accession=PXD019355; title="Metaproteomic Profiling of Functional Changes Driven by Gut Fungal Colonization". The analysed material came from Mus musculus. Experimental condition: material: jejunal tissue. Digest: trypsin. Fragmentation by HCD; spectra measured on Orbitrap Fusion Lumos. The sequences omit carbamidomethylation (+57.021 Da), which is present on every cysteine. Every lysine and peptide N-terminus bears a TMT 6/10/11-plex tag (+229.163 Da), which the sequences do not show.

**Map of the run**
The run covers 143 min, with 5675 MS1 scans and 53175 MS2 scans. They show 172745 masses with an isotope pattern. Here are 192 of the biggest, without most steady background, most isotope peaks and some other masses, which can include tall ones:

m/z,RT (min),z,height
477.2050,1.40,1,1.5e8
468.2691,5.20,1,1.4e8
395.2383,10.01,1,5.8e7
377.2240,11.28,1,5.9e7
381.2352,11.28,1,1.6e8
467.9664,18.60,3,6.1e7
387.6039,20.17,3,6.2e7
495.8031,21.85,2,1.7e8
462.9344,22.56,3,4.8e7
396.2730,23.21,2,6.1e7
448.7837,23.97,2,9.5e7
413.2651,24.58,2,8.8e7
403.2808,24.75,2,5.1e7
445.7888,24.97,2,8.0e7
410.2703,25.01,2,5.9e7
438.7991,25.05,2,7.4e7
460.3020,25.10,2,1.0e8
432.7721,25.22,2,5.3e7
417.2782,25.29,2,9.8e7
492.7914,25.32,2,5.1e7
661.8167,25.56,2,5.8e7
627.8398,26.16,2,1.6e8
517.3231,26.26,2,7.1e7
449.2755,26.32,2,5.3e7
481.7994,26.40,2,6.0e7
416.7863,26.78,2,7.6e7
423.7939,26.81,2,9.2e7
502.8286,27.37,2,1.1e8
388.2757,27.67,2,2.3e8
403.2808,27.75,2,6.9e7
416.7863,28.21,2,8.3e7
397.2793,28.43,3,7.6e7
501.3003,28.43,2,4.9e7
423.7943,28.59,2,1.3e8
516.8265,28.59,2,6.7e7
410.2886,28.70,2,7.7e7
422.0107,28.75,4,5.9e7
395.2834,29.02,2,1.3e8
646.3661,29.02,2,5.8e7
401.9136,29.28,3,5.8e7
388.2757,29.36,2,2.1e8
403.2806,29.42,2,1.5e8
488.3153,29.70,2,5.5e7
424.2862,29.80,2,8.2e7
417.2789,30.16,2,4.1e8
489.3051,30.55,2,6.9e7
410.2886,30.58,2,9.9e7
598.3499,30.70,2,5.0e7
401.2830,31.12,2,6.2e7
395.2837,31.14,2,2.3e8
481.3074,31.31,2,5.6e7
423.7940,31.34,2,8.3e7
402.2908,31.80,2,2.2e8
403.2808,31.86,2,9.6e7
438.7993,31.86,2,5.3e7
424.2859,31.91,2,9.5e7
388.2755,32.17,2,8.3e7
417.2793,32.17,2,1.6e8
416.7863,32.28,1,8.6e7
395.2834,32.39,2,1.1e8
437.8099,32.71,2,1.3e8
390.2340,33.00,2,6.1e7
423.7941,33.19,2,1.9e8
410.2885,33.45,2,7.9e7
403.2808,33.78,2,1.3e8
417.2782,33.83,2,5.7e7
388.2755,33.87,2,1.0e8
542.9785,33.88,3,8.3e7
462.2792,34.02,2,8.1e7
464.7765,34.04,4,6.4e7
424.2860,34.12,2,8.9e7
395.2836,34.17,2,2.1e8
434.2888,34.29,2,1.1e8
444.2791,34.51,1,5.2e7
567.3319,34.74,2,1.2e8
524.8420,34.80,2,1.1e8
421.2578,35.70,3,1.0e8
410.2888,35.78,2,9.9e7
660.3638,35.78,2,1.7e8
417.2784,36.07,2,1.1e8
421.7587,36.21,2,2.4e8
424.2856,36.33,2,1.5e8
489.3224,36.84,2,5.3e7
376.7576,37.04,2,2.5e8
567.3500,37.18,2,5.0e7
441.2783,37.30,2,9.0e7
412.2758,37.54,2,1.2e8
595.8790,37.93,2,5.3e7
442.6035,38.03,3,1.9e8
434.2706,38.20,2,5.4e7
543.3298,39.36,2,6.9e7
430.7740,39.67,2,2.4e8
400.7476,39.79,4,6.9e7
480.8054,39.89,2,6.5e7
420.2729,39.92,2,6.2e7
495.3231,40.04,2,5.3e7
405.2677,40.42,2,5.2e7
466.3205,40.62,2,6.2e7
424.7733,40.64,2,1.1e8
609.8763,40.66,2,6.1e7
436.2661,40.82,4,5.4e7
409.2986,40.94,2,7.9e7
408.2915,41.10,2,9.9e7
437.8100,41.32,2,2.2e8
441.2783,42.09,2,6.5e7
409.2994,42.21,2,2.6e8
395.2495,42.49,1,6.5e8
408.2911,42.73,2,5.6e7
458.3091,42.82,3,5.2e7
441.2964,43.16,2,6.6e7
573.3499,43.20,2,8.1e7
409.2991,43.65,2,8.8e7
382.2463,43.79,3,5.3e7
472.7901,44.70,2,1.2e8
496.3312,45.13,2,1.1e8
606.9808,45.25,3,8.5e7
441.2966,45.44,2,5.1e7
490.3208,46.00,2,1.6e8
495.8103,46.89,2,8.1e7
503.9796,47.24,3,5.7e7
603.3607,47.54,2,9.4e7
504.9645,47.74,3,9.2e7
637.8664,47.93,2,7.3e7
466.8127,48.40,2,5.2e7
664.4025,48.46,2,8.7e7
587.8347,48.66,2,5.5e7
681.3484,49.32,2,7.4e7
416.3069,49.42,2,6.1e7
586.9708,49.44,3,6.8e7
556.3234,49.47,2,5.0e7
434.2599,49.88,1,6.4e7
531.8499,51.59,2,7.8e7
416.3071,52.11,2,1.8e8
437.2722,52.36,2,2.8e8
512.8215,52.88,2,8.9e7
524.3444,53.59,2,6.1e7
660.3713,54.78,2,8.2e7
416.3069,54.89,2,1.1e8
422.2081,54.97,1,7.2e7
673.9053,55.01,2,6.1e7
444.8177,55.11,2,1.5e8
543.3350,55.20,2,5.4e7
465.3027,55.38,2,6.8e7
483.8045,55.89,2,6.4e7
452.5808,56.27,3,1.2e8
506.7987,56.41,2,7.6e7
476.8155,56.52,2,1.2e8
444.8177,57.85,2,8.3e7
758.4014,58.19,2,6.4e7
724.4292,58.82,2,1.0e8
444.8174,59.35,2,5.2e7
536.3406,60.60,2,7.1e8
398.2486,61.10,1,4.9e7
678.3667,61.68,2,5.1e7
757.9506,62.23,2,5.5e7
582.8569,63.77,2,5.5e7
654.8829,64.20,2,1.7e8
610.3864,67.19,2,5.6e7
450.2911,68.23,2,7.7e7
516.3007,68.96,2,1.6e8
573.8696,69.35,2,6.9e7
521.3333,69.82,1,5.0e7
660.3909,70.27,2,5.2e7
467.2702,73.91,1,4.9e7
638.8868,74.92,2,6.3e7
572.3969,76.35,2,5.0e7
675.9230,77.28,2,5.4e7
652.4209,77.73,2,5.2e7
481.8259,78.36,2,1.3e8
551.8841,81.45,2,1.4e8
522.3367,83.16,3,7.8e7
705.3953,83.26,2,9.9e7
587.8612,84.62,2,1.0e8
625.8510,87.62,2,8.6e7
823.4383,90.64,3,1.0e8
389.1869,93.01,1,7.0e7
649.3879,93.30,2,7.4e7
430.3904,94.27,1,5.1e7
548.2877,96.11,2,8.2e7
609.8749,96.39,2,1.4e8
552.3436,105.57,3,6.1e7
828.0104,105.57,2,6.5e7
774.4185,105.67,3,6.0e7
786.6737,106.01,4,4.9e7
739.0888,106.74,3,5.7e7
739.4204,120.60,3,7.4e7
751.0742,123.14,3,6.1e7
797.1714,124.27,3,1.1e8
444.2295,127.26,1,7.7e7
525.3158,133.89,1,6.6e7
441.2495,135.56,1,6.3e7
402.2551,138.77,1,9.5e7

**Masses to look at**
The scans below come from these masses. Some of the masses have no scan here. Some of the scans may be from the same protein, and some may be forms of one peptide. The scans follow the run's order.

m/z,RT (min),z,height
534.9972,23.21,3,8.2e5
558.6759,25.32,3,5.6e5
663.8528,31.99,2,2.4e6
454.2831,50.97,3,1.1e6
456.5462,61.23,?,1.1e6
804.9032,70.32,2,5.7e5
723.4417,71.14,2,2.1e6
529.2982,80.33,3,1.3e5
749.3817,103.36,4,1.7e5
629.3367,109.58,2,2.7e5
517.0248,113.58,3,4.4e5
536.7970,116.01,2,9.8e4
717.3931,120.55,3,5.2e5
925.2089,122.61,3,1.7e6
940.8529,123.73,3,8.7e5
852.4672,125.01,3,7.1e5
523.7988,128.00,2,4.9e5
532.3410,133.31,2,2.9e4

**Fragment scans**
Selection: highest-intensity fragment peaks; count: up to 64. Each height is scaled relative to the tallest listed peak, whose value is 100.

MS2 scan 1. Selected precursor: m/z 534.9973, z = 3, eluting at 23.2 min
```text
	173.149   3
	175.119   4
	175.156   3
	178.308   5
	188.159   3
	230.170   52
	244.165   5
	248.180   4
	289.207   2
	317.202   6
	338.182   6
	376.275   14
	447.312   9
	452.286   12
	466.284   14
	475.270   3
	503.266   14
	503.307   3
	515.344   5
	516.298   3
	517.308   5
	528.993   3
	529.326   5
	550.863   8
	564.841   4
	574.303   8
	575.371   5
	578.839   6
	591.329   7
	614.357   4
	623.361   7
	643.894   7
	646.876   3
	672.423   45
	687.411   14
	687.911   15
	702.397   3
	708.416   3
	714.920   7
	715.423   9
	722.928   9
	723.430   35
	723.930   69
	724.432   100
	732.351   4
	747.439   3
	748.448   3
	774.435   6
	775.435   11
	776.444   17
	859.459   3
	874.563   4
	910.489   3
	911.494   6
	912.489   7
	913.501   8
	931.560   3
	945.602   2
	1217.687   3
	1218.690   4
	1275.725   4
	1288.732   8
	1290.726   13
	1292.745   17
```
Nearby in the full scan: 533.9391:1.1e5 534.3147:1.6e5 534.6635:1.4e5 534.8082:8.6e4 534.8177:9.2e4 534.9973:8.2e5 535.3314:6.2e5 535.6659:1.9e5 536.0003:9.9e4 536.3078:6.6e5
Peak assignments: 376.275: y(1) +K | 447.312: y(2) +A | 575.371: y(3) +Q | 672.423: y(4) +P | 515.344: y(5)²⁺ +K | 550.863: y(6)²⁺ +A | 643.894: y(8)²⁺ +GE | 317.202: b(1) +S | 503.266: b(3) +GE | 574.303: b(4) +A | 931.560: b(5) +K | 466.284: b(5)²⁺ | 578.839: b(7)²⁺ +PQ | 614.357: b(8)²⁺ +A | 289.207: a(1) | 475.270: a(3) | 528.993: precursor-H2O³⁺ | 529.326: precursor-NH3³⁺ | 230.170: tag ion
Top hit: SGEAKPQAK
Conf.: almost certain

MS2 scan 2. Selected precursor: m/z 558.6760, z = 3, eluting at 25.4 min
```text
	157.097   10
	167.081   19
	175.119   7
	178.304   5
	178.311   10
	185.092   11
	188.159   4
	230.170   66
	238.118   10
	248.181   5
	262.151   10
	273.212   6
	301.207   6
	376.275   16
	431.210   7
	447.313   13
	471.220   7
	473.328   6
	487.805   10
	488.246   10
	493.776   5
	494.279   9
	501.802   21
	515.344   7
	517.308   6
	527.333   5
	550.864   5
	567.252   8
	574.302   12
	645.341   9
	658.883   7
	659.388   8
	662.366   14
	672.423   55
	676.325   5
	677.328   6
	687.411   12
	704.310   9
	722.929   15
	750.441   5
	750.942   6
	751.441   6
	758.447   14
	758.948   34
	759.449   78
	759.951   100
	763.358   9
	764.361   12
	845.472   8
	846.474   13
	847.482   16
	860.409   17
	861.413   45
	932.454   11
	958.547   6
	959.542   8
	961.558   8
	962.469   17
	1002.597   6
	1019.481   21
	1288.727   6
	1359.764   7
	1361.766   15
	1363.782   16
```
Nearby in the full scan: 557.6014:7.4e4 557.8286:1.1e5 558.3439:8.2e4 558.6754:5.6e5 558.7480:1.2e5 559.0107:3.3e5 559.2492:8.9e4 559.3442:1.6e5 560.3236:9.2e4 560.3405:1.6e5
Against scan 1, this peptide measures about 71.04 Da heavier. Recurring here: scan 1's y(1), y(2), y(4), y(5)²⁺ and y(6)²⁺. Shifted by that mass, divided by the ion's charge: scan 1's b(3) to 574.302 (b(4) here), b(4) to 645.341 (b(5) here), b(5) to 1002.597 (b(6) here), b(5)²⁺ to 501.802 (b(6)²⁺ here).
Peak assignments: 376.275: y(1) +K | 447.313: y(2) +A | 672.423: y(4) +PQ | 515.344: y(5)²⁺ +K | 550.864: y(6)²⁺ +A | 687.411: y(9)²⁺ +SGE | 301.207: b(1) +A | 574.302: b(4) +SGE | 645.341: b(5) +A | 1002.597: b(6) +K | 501.802: b(6)²⁺ | 273.212: a(1) | 230.170: tag ion
Top hit: ASGEAKPQAK
Conf.: almost certain

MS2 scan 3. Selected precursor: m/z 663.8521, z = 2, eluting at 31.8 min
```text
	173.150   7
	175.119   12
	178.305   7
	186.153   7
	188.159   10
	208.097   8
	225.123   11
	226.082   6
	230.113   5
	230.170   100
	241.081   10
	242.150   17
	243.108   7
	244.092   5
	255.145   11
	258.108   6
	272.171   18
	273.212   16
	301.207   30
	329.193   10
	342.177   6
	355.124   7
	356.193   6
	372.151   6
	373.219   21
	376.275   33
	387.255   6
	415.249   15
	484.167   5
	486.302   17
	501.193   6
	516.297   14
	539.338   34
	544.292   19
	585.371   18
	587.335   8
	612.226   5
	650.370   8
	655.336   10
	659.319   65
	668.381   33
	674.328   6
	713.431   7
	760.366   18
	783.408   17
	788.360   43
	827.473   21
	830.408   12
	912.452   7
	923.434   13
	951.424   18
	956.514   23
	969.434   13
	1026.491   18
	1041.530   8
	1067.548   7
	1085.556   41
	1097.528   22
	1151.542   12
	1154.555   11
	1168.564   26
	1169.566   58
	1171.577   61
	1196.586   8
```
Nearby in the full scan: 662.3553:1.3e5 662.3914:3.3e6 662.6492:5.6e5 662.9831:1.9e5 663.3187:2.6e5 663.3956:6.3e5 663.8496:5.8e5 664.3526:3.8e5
Peak assignments: 376.275: y(1) +K | 539.338: y(2) +Y | 668.381: y(3) +E | 783.408: y(4) +D | 912.452: y(5) +E | 1026.491: y(6) +N | 301.207: b(1) +A | 415.249: b(2) +N | 544.292: b(3) +E | 659.319: b(4) +D | 788.360: b(5) +E | 951.424: b(6) +Y | 650.370: y(3)-H2O | 273.212: a(1) | 387.255: a(2) | 516.297: a(3) | 760.366: a(5) | 923.434: a(6) | 655.336: precursor-NH3²⁺ | 230.170: tag ion
Top hit: ANEDEYK
Conf.: almost certain

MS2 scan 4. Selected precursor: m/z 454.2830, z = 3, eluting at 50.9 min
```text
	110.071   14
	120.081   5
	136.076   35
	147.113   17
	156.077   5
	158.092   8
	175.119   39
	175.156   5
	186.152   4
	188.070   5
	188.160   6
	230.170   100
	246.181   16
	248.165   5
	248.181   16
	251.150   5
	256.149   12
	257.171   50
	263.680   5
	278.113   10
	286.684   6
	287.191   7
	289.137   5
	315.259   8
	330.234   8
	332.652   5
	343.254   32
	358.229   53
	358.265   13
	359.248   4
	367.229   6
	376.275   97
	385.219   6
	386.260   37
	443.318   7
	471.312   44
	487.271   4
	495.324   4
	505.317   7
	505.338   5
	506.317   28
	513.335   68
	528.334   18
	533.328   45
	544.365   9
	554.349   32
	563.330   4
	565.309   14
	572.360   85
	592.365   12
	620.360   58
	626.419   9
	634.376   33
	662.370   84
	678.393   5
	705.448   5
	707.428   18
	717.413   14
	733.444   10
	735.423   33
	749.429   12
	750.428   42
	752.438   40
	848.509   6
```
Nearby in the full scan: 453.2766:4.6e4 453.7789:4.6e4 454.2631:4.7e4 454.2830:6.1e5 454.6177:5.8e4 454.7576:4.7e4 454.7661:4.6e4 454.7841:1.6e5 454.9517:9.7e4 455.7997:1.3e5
Peak assignments: 376.275: y(1) +K | 513.335: y(2) +H | 257.171: y(2)²⁺ | 626.419: y(3) +I | 358.229: b(1) +Q | 471.312: b(2) +L | 572.360: b(3) +T | 735.423: b(4) +Y | 848.509: b(5) +I | 358.265: y(1)-H2O | 359.248: y(1)-NH3 | 495.324: y(2)-H2O | 554.349: b(3)-H2O | 717.413: b(4)-H2O | 330.234: a(1) | 443.318: a(2) | 544.365: a(3) | 707.428: a(4) | 251.150: int. IH | 110.071: imm(H) | 136.076: imm(Y) | 230.170: tag ion
Top hit: QLTYIHK
Conf.: almost certain

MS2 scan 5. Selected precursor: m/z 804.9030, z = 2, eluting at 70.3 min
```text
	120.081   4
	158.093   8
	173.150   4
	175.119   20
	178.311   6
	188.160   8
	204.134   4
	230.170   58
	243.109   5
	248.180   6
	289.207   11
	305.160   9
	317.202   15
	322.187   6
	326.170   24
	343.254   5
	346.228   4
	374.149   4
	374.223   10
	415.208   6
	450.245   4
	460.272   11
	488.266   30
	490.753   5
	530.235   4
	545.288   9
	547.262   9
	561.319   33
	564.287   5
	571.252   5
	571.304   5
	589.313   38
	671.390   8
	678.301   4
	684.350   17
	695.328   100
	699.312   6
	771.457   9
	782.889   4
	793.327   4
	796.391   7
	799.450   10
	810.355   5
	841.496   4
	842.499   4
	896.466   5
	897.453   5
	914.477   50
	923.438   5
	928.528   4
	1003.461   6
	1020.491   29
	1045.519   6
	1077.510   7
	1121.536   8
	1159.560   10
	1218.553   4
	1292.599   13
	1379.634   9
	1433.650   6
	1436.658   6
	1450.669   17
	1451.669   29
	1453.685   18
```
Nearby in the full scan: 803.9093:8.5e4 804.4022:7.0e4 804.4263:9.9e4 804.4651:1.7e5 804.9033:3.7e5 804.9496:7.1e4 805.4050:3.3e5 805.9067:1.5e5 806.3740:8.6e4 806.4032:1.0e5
Peak assignments: 175.119: y(1) +R | 322.187: y(2) +F | 450.245: y(3) +Q | 564.287: y(4) +N | 695.328: y(5) +M | 810.355: y(6) +D | 923.438: y(7) +L | 1020.491: y(8) +P | 1121.536: y(9) +T | 1292.599: y(11) +GN | 317.202: b(1) +S | 374.223: b(2) +G | 488.266: b(3) +N | 589.313: b(4) +T | 799.450: b(6) +PL | 914.477: b(7) +D | 1045.519: b(8) +M | 1159.560: b(9) +N | 158.093: y(1)-NH3 | 305.160: y(2)-NH3 | 547.262: y(4)-NH3 | 678.301: y(5)-NH3 | 793.327: y(6)-NH3 | 1003.461: y(8)-NH3 | 1218.553: y(10)-NH3 | 571.304: b(4)-H2O | 896.466: b(7)-H2O | 897.453: b(7)-NH3 | 289.207: a(1) | 346.228: a(2) | 460.272: a(3) | 561.319: a(4) | 771.457: a(6) | 796.391: precursor-NH3²⁺ | 243.109: int. NQ | 326.170: int. PLD | 374.149: int. MNQ | 571.252: int. PLDMN | 699.312: int. PLDMNQ | 120.081: imm(F) | 230.170: tag ion
Top hit: SGNTPLDMNQFR
Conf.: almost certain

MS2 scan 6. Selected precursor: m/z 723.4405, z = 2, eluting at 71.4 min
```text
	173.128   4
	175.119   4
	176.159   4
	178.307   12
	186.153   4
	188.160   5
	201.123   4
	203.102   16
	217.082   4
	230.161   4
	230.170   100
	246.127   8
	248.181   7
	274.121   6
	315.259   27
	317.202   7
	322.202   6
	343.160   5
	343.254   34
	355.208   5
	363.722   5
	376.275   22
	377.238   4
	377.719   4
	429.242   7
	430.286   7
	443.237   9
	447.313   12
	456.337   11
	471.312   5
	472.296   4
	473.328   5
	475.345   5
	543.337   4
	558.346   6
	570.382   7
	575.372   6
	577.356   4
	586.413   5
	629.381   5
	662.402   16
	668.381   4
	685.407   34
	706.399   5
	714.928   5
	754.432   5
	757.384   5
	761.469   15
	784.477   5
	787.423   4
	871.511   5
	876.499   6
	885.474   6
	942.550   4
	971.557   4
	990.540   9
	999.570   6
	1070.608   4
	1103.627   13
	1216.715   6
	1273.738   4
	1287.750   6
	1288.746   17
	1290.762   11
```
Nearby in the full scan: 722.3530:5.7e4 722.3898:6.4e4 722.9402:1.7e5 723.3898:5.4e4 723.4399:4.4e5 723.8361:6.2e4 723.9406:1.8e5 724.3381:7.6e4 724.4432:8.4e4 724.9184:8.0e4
Peak assignments: 376.275: y(1) +K | 447.313: y(2) +A | 575.372: y(3) +Q | 662.402: y(4) +S | 761.469: y(5) +V | 876.499: y(6) +D | 990.540: y(7) +N | 1103.627: y(8) +L | 343.254: b(1) +I | 456.337: b(2) +L | 570.382: b(3) +N | 685.407: b(4) +D | 784.477: b(5) +V | 871.511: b(6) +S | 999.570: b(7) +Q | 1070.608: b(8) +A | 430.286: y(2)-NH3 | 558.346: y(3)-NH3 | 668.381: b(4)-NH3 | 315.259: a(1) | 714.928: precursor-NH3²⁺ | 343.160: int. LND | 230.170: tag ion
Top hit: ILNDVSQAK
Conf.: almost certain

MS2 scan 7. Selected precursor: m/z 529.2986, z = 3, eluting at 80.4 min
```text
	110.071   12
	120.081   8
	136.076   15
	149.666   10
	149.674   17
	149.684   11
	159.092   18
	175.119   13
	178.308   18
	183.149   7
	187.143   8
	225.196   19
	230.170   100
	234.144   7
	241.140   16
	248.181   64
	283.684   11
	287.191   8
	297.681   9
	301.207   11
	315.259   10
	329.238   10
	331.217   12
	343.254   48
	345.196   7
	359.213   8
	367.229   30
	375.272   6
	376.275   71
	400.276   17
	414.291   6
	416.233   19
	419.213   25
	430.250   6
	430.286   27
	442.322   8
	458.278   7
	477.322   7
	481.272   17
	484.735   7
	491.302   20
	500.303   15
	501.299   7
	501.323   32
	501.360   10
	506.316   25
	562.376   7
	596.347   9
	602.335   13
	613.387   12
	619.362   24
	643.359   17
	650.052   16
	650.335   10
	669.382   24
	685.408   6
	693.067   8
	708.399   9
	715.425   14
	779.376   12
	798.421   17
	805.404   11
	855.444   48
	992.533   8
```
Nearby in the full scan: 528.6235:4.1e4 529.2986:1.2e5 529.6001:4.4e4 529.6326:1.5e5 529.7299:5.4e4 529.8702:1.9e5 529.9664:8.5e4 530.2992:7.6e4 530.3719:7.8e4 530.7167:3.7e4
Peak assignments: 175.119: y(1) +R | 715.425: y(5) | 992.533: y(7) +NY | 367.229: b(1) +H | 481.272: b(2) +N | 241.140: b(2)²⁺ | 297.681: b(3)²⁺ +L | 708.399: b(4) +N | 110.071: imm(H) | 136.076: imm(Y) | 159.092: imm(W) | 230.170: tag ion
Top hit: HNLNYWQLLR
Conf.: about even

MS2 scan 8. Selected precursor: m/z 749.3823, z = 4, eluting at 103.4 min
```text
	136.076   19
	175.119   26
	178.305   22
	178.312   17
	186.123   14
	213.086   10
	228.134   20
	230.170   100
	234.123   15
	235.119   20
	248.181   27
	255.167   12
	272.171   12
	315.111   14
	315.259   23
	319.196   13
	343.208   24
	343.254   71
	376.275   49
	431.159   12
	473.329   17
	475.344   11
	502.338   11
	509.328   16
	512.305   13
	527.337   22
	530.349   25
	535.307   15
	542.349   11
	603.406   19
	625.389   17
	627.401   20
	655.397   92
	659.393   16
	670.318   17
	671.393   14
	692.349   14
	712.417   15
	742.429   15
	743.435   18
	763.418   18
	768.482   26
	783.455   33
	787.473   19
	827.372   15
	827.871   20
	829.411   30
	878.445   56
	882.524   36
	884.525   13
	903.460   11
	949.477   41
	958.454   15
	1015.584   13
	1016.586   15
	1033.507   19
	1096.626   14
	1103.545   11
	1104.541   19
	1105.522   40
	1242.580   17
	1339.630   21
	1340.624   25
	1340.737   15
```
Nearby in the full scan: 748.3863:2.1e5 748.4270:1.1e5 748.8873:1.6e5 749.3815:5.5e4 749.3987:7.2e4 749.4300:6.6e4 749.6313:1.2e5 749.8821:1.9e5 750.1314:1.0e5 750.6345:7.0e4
Peak assignments: 175.119: y(1) +R | 343.208: y(3) +PA | 692.349: y(5) +YW | 829.411: y(6) +H | 958.454: y(7) +E | 1105.522: y(8) +F | 1242.580: y(9) +H | 1339.630: y(10) +P | 670.318: y(10)²⁺ | 827.372: y(13)²⁺ +GPC | 343.254: b(1) +I | 527.337: b(3) +PS | 655.397: b(4) +Q | 768.482: b(5) +L | 882.524: b(6) +N | 509.328: b(3)-H2O | 315.259: a(1) | 627.401: a(4) | 315.111: int. GPC | 136.076: imm(Y) | 230.170: tag ion | 827.871: y(13)²⁺+i | 1340.624: y(10)+i
Top hit: IPSQLNVNFVGPCPHFEHYWPAR
Conf.: almost certain

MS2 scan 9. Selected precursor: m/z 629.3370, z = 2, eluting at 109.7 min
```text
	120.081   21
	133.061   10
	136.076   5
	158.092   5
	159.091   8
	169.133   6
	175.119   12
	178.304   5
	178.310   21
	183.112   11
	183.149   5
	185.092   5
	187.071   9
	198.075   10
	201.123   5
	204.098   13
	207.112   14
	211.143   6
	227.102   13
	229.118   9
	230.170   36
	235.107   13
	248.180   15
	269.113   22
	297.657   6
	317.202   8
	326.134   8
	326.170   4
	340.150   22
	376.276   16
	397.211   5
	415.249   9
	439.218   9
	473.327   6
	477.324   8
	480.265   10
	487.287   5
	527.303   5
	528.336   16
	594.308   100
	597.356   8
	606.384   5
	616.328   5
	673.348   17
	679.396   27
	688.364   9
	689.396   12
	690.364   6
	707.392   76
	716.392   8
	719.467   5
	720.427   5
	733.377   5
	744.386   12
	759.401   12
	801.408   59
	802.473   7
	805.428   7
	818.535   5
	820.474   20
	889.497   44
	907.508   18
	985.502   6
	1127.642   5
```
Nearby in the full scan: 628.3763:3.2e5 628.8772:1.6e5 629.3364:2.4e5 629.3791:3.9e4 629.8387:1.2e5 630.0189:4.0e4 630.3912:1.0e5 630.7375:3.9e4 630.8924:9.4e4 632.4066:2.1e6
Peak assignments: 133.061: y(1) +N | 204.098: y(2) +A | 317.202: b(1) +S | 480.265: b(2) +Y | 594.308: b(3) +N | 707.392: b(4) +L | 820.474: b(5) +I | 907.508: b(6) +S | 187.071: y(2)-NH3 | 690.364: b(4)-NH3 | 802.473: b(5)-H2O | 889.497: b(6)-H2O | 679.396: a(4) | 120.081: imm(F) | 136.076: imm(Y) | 230.170: tag ion
Top hit: SYNLISFAN
Conf.: almost certain

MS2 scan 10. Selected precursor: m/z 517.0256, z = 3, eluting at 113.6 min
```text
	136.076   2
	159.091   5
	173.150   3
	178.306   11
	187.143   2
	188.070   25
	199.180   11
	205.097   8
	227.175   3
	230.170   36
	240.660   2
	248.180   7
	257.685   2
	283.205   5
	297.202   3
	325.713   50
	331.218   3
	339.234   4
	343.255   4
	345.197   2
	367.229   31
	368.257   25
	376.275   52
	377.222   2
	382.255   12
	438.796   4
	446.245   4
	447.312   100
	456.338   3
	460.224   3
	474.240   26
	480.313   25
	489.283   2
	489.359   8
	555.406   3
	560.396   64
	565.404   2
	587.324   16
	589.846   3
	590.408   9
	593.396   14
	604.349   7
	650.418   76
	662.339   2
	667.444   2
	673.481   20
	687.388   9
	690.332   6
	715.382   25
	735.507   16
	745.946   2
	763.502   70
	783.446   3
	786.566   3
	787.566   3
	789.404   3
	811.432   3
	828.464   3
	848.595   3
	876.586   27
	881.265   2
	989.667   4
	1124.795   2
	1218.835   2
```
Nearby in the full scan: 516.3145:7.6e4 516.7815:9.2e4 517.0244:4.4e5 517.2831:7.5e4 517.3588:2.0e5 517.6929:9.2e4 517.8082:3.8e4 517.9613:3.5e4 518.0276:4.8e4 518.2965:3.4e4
Peak assignments: 376.275: y(1) +K | 447.312: y(2) +A | 560.396: y(3) +I | 673.481: y(4) +L | 786.566: y(5) +L | 367.229: b(1) +H | 480.313: b(2) +L | 240.660: b(2)²⁺ | 593.396: b(3) +L | 297.202: b(3)²⁺ | 650.418: b(4) +G | 325.713: b(4)²⁺ | 763.502: b(5) +L | 382.255: b(5)²⁺ | 876.586: b(6) +L | 438.796: b(6)²⁺ | 989.667: b(7) +L | 339.234: a(1) | 565.404: a(3) | 735.507: a(5) | 848.595: a(6) | 199.180: int. LL-CO | 227.175: int. LL | 230.170: tag ion
Top hit: HLLGLLLIAK
Conf.: almost certain

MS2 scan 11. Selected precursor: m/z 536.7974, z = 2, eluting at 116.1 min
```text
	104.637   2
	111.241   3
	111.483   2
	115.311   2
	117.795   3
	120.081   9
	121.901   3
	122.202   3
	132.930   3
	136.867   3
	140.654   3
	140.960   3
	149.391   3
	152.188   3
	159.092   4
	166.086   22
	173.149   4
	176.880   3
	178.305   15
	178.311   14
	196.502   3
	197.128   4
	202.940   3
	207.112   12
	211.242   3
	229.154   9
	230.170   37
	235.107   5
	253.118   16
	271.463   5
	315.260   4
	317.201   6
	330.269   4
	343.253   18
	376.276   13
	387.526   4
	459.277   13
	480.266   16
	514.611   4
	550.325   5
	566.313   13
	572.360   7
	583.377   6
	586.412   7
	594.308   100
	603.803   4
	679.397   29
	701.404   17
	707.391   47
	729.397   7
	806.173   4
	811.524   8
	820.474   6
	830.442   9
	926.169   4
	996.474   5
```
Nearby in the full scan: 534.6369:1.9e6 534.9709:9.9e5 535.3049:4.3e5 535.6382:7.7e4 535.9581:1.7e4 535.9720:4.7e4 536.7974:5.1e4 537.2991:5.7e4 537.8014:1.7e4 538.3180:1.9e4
Relative to scan 9, the neutral mass is about 185.08 Da lighter. Recurring here: that scan's b(1), b(2), b(3), b(4) and b(5).
Peak assignments: 166.086: y(1) +F | 253.118: y(2) +S | 317.201: b(1) +S | 480.266: b(2) +Y | 594.308: b(3) +N | 707.391: b(4) +L | 820.474: b(5) +I | 235.107: y(2)-H2O | 566.313: a(3) | 679.397: a(4) | 120.081: imm(F) | 230.170: tag ion
Top hit: SYNLISF
Conf.: almost certain

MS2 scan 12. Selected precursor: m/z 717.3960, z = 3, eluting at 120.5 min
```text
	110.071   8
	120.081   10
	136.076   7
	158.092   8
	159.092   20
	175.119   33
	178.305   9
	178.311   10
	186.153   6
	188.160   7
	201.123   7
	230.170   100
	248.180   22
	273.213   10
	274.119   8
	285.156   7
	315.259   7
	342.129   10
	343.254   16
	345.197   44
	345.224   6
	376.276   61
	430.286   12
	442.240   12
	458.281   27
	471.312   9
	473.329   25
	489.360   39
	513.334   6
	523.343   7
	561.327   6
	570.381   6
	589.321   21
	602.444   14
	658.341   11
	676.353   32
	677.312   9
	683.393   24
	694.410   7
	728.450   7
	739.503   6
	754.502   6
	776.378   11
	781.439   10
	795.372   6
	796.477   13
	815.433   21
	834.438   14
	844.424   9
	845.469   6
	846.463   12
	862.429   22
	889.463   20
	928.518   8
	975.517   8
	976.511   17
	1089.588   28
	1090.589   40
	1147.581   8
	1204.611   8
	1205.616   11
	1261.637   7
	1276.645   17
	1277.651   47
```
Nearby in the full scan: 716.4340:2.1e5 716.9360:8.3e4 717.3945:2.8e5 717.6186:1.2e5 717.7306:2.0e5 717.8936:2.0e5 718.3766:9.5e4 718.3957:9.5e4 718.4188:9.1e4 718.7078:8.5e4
Peak assignments: 376.276: y(1) +K | 473.329: y(2) +P | 728.450: y(5) +PSA | 345.197: b(1) +D | 677.312: b(4) +NMS | 776.378: b(5) +V | 889.463: b(6) +I | 120.081: imm(F) | 230.170: tag ion
Top hit: DNMSVILICFPSAPK
Conf.: almost certain
Further peaks fit a co-eluting peptide: DLEEVLNSELSGNFK (3+, m/z 718.06): 458.281: b(2) | 523.343: y(2) | 694.410: y(4) | 781.439: y(5) | 815.433: b(5) | 928.518: b(6)

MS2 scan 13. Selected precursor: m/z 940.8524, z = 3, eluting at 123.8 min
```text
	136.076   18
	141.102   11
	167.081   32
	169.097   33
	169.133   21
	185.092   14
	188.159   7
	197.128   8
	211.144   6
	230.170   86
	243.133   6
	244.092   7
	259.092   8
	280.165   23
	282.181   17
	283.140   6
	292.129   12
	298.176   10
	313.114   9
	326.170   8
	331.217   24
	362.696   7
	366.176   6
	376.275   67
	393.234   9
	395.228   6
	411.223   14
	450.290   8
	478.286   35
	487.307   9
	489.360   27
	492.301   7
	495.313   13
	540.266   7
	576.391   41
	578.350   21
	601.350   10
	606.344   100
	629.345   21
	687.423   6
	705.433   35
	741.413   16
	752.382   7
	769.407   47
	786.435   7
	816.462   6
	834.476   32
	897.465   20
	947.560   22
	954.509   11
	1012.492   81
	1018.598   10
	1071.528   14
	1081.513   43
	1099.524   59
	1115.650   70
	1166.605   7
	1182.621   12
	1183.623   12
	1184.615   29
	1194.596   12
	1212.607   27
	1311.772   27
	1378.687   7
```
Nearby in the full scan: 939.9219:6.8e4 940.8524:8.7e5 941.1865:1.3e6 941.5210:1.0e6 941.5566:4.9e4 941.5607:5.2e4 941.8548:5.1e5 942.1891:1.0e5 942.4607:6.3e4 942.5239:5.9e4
Peak assignments: 376.275: y(1) +K | 489.360: y(2) +L | 576.391: y(3) +S | 705.433: y(4) +E | 834.476: y(5) +E | 947.560: y(6) +L | 1018.598: y(7) +A | 1115.650: y(8) +P | 1311.772: y(10) +PV | 331.217: b(1) +T | 478.286: b(2) +F | 606.344: b(3) +Q | 769.407: b(4) +Y | 897.465: b(5) +Q | 1012.492: b(6) +D | 1099.524: b(7) +S | 1212.607: b(8) +L | 687.423: y(4)-H2O | 816.462: y(5)-H2O | 752.382: b(4)-NH3 | 1081.513: b(7)-H2O | 1194.596: b(8)-H2O | 1378.687: b(10)-H2O | 450.290: a(2) | 578.350: a(3) | 741.413: a(4) | 1071.528: a(7) | 1184.615: a(8) | 141.102: int. PA-CO | 167.081: int. PS-H2O | 169.097: int. PA | 169.133: int. PV-CO | 185.092: int. PS | 197.128: int. PV | 211.144: int. LP | 243.133: int. LE | 244.092: int. QD | 259.092: int. EE | 280.165: int. SLP-H2O | 282.181: int. PAL | 292.129: int. QY | 298.176: int. SLP | 395.228: int. PSLP | 411.223: int. PALE | 540.266: int. PALEE | 136.076: imm(Y) | 230.170: tag ion
Top hit: TFQYQDSLPSLPVPALEESLK
Conf.: almost certain

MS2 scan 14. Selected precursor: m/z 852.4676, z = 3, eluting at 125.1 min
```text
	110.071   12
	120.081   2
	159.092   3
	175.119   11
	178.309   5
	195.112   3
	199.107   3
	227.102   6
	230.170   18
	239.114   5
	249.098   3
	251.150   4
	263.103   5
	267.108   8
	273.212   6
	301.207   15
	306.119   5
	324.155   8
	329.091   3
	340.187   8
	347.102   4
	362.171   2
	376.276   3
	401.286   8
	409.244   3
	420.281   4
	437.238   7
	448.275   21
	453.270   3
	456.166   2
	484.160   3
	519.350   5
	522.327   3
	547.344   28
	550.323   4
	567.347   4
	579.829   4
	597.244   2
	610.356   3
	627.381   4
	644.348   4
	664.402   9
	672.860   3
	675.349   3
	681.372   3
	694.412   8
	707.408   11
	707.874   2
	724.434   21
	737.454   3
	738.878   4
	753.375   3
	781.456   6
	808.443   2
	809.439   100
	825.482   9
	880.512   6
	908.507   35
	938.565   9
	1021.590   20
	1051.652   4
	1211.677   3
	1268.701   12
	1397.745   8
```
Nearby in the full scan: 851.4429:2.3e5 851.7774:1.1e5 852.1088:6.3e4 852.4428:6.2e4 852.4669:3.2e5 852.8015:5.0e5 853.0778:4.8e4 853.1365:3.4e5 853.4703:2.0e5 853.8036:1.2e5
Peak assignments: 175.119: y(1) +R | 401.286: y(3) +LL | 627.381: y(5) +PE | 724.434: y(6) +P | 825.482: y(7) +T | 938.565: y(8) +I | 1051.652: y(9) +L | 1211.677: y(10) +C | 1268.701: y(11) +G | 1397.745: y(12) +E | 301.207: b(1) +A | 448.275: b(2) +F | 547.344: b(3) +V | 694.412: b(4) +F | 809.439: b(5) +D | 908.507: b(6) +V | 1021.590: b(7) +L | 579.829: b(8)²⁺ +H | 644.348: b(9)²⁺ +E | 672.860: b(10)²⁺ +G | 610.356: y(5)-NH3 | 707.408: y(6)-NH3 | 273.212: a(1) | 420.281: a(2) | 519.350: a(3) | 880.512: a(6) | 195.112: int. PP | 199.107: int. TP | 227.102: int. PE | 239.114: int. HE-CO | 249.098: int. HE-H2O | 251.150: int. LH | 263.103: int. FD | 267.108: int. HE | 324.155: int. PPE | 329.091: int. EGC-H2O | 340.187: int. PEL | 347.102: int. EGC | 362.171: int. VFD | 409.244: int. ITPP | 437.238: int. PPEL | 453.270: int. PELL | 484.160: int. HEGC | 550.323: int. PPELL | 110.071: imm(H) | 120.081: imm(F) | 230.170: tag ion
Top hit: AFVFDVLHEGCLITPPELLR
Conf.: almost certain

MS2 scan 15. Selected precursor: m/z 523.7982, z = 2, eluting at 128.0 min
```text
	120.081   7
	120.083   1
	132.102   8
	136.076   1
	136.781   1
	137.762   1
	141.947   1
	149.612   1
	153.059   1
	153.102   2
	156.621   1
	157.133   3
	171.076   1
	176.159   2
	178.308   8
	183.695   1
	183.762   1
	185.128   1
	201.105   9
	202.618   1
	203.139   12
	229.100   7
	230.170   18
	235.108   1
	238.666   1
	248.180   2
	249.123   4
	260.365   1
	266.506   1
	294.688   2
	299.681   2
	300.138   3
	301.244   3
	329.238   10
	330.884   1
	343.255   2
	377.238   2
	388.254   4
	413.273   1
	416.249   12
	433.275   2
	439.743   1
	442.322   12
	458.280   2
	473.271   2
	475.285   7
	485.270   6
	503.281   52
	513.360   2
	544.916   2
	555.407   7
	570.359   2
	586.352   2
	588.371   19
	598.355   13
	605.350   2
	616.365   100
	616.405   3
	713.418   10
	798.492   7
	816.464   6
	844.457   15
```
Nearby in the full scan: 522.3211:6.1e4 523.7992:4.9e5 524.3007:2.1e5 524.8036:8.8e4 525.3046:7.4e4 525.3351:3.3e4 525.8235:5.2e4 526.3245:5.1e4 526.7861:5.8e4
Peak assignments: 132.102: y(1) +L | 203.139: y(2) +A | 416.249: b(1) +W | 503.281: b(2) +S | 616.365: b(3) +L | 713.418: b(4) +P | 844.457: b(5) +M | 185.128: y(2)-H2O | 485.270: b(2)-H2O | 598.355: b(3)-H2O | 388.254: a(1) | 475.285: a(2) | 588.371: a(3) | 816.464: a(5) | 201.105: int. PM-CO | 229.100: int. PM | 300.138: int. PMA | 230.170: tag ion
Top hit: WSLPMAL
Conf.: almost certain

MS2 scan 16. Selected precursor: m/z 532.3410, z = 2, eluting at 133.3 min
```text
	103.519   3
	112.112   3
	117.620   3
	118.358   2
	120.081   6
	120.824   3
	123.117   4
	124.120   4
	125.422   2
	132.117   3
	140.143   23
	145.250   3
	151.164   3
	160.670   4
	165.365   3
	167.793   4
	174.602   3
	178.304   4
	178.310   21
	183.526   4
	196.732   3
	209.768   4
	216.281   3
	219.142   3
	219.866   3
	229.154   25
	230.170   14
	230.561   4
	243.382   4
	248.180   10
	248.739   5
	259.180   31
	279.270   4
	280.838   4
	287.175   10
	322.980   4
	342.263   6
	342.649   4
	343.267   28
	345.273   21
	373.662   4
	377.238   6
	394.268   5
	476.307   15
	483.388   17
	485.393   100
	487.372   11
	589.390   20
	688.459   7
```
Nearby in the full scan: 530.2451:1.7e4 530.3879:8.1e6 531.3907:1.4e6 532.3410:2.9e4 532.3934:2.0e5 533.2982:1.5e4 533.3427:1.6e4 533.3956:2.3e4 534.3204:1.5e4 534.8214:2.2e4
Peak assignments: 229.154: y(2) +PL | 377.238: b(1) +F | 476.307: b(2) +V | 589.390: b(3) +L | 688.459: b(4) +V | 120.081: imm(F) | 230.170: tag ion
Top hit: FVLVFPL
Conf.: highly likely

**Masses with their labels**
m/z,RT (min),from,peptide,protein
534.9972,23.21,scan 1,SGEAKPQAK,H1-2
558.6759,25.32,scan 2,ASGEAKPQAK,H1-2
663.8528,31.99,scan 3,ANEDEYK,Crot
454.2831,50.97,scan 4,QLTYIHK,Crot
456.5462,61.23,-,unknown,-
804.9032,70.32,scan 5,SGNTPLDMNQFR,Crot
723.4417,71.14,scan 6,ILNDVSQAK,Crot
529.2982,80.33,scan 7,HNLNYWQLLR (uncertain),"Crot, if the peptide is right"
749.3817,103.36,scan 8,IPSQLNVNFVGPCPHFEHYWPAR,Crot
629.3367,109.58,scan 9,SYNLISFAN,Crot
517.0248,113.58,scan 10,HLLGLLLIAK,Crot
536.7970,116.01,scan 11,SYNLISF,Crot
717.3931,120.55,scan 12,DNMSVILICFPSAPK,Ppm1a
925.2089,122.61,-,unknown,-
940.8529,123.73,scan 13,TFQYQDSLPSLPVPALEESLK,Crot
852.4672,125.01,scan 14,AFVFDVLHEGCLITPPELLR,Crot
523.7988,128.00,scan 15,WSLPMAL,Sdhc
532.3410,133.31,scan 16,FVLVFPL,Sdhc

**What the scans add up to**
- Scans 1 and 2: 2 peptides of Histone H1.2 (H1-2, P15864). These scans cover residues 112-121 of its 212 residues.
- Scans 3, 4, 5, 6, 8, 9, 10, 11, 13 and 14: 10 peptides of Peroxisomal carnitine O-octanoyltransferase (Crot, Q9DC50). These scans cover residues 13-33, 43-49, 95-117, 149-160, 200-226, 310-318, 376-384 and 506-515 of its 612 residues. Scan 7 may belong here too.
- Scans 15 and 16: 2 peptides of Succinate dehydrogenase cytochrome b560 subunit, mitochondrial (Sdhc, Q9CZB0). These scans cover residues 61-67 and 118-124 of its 169 residues.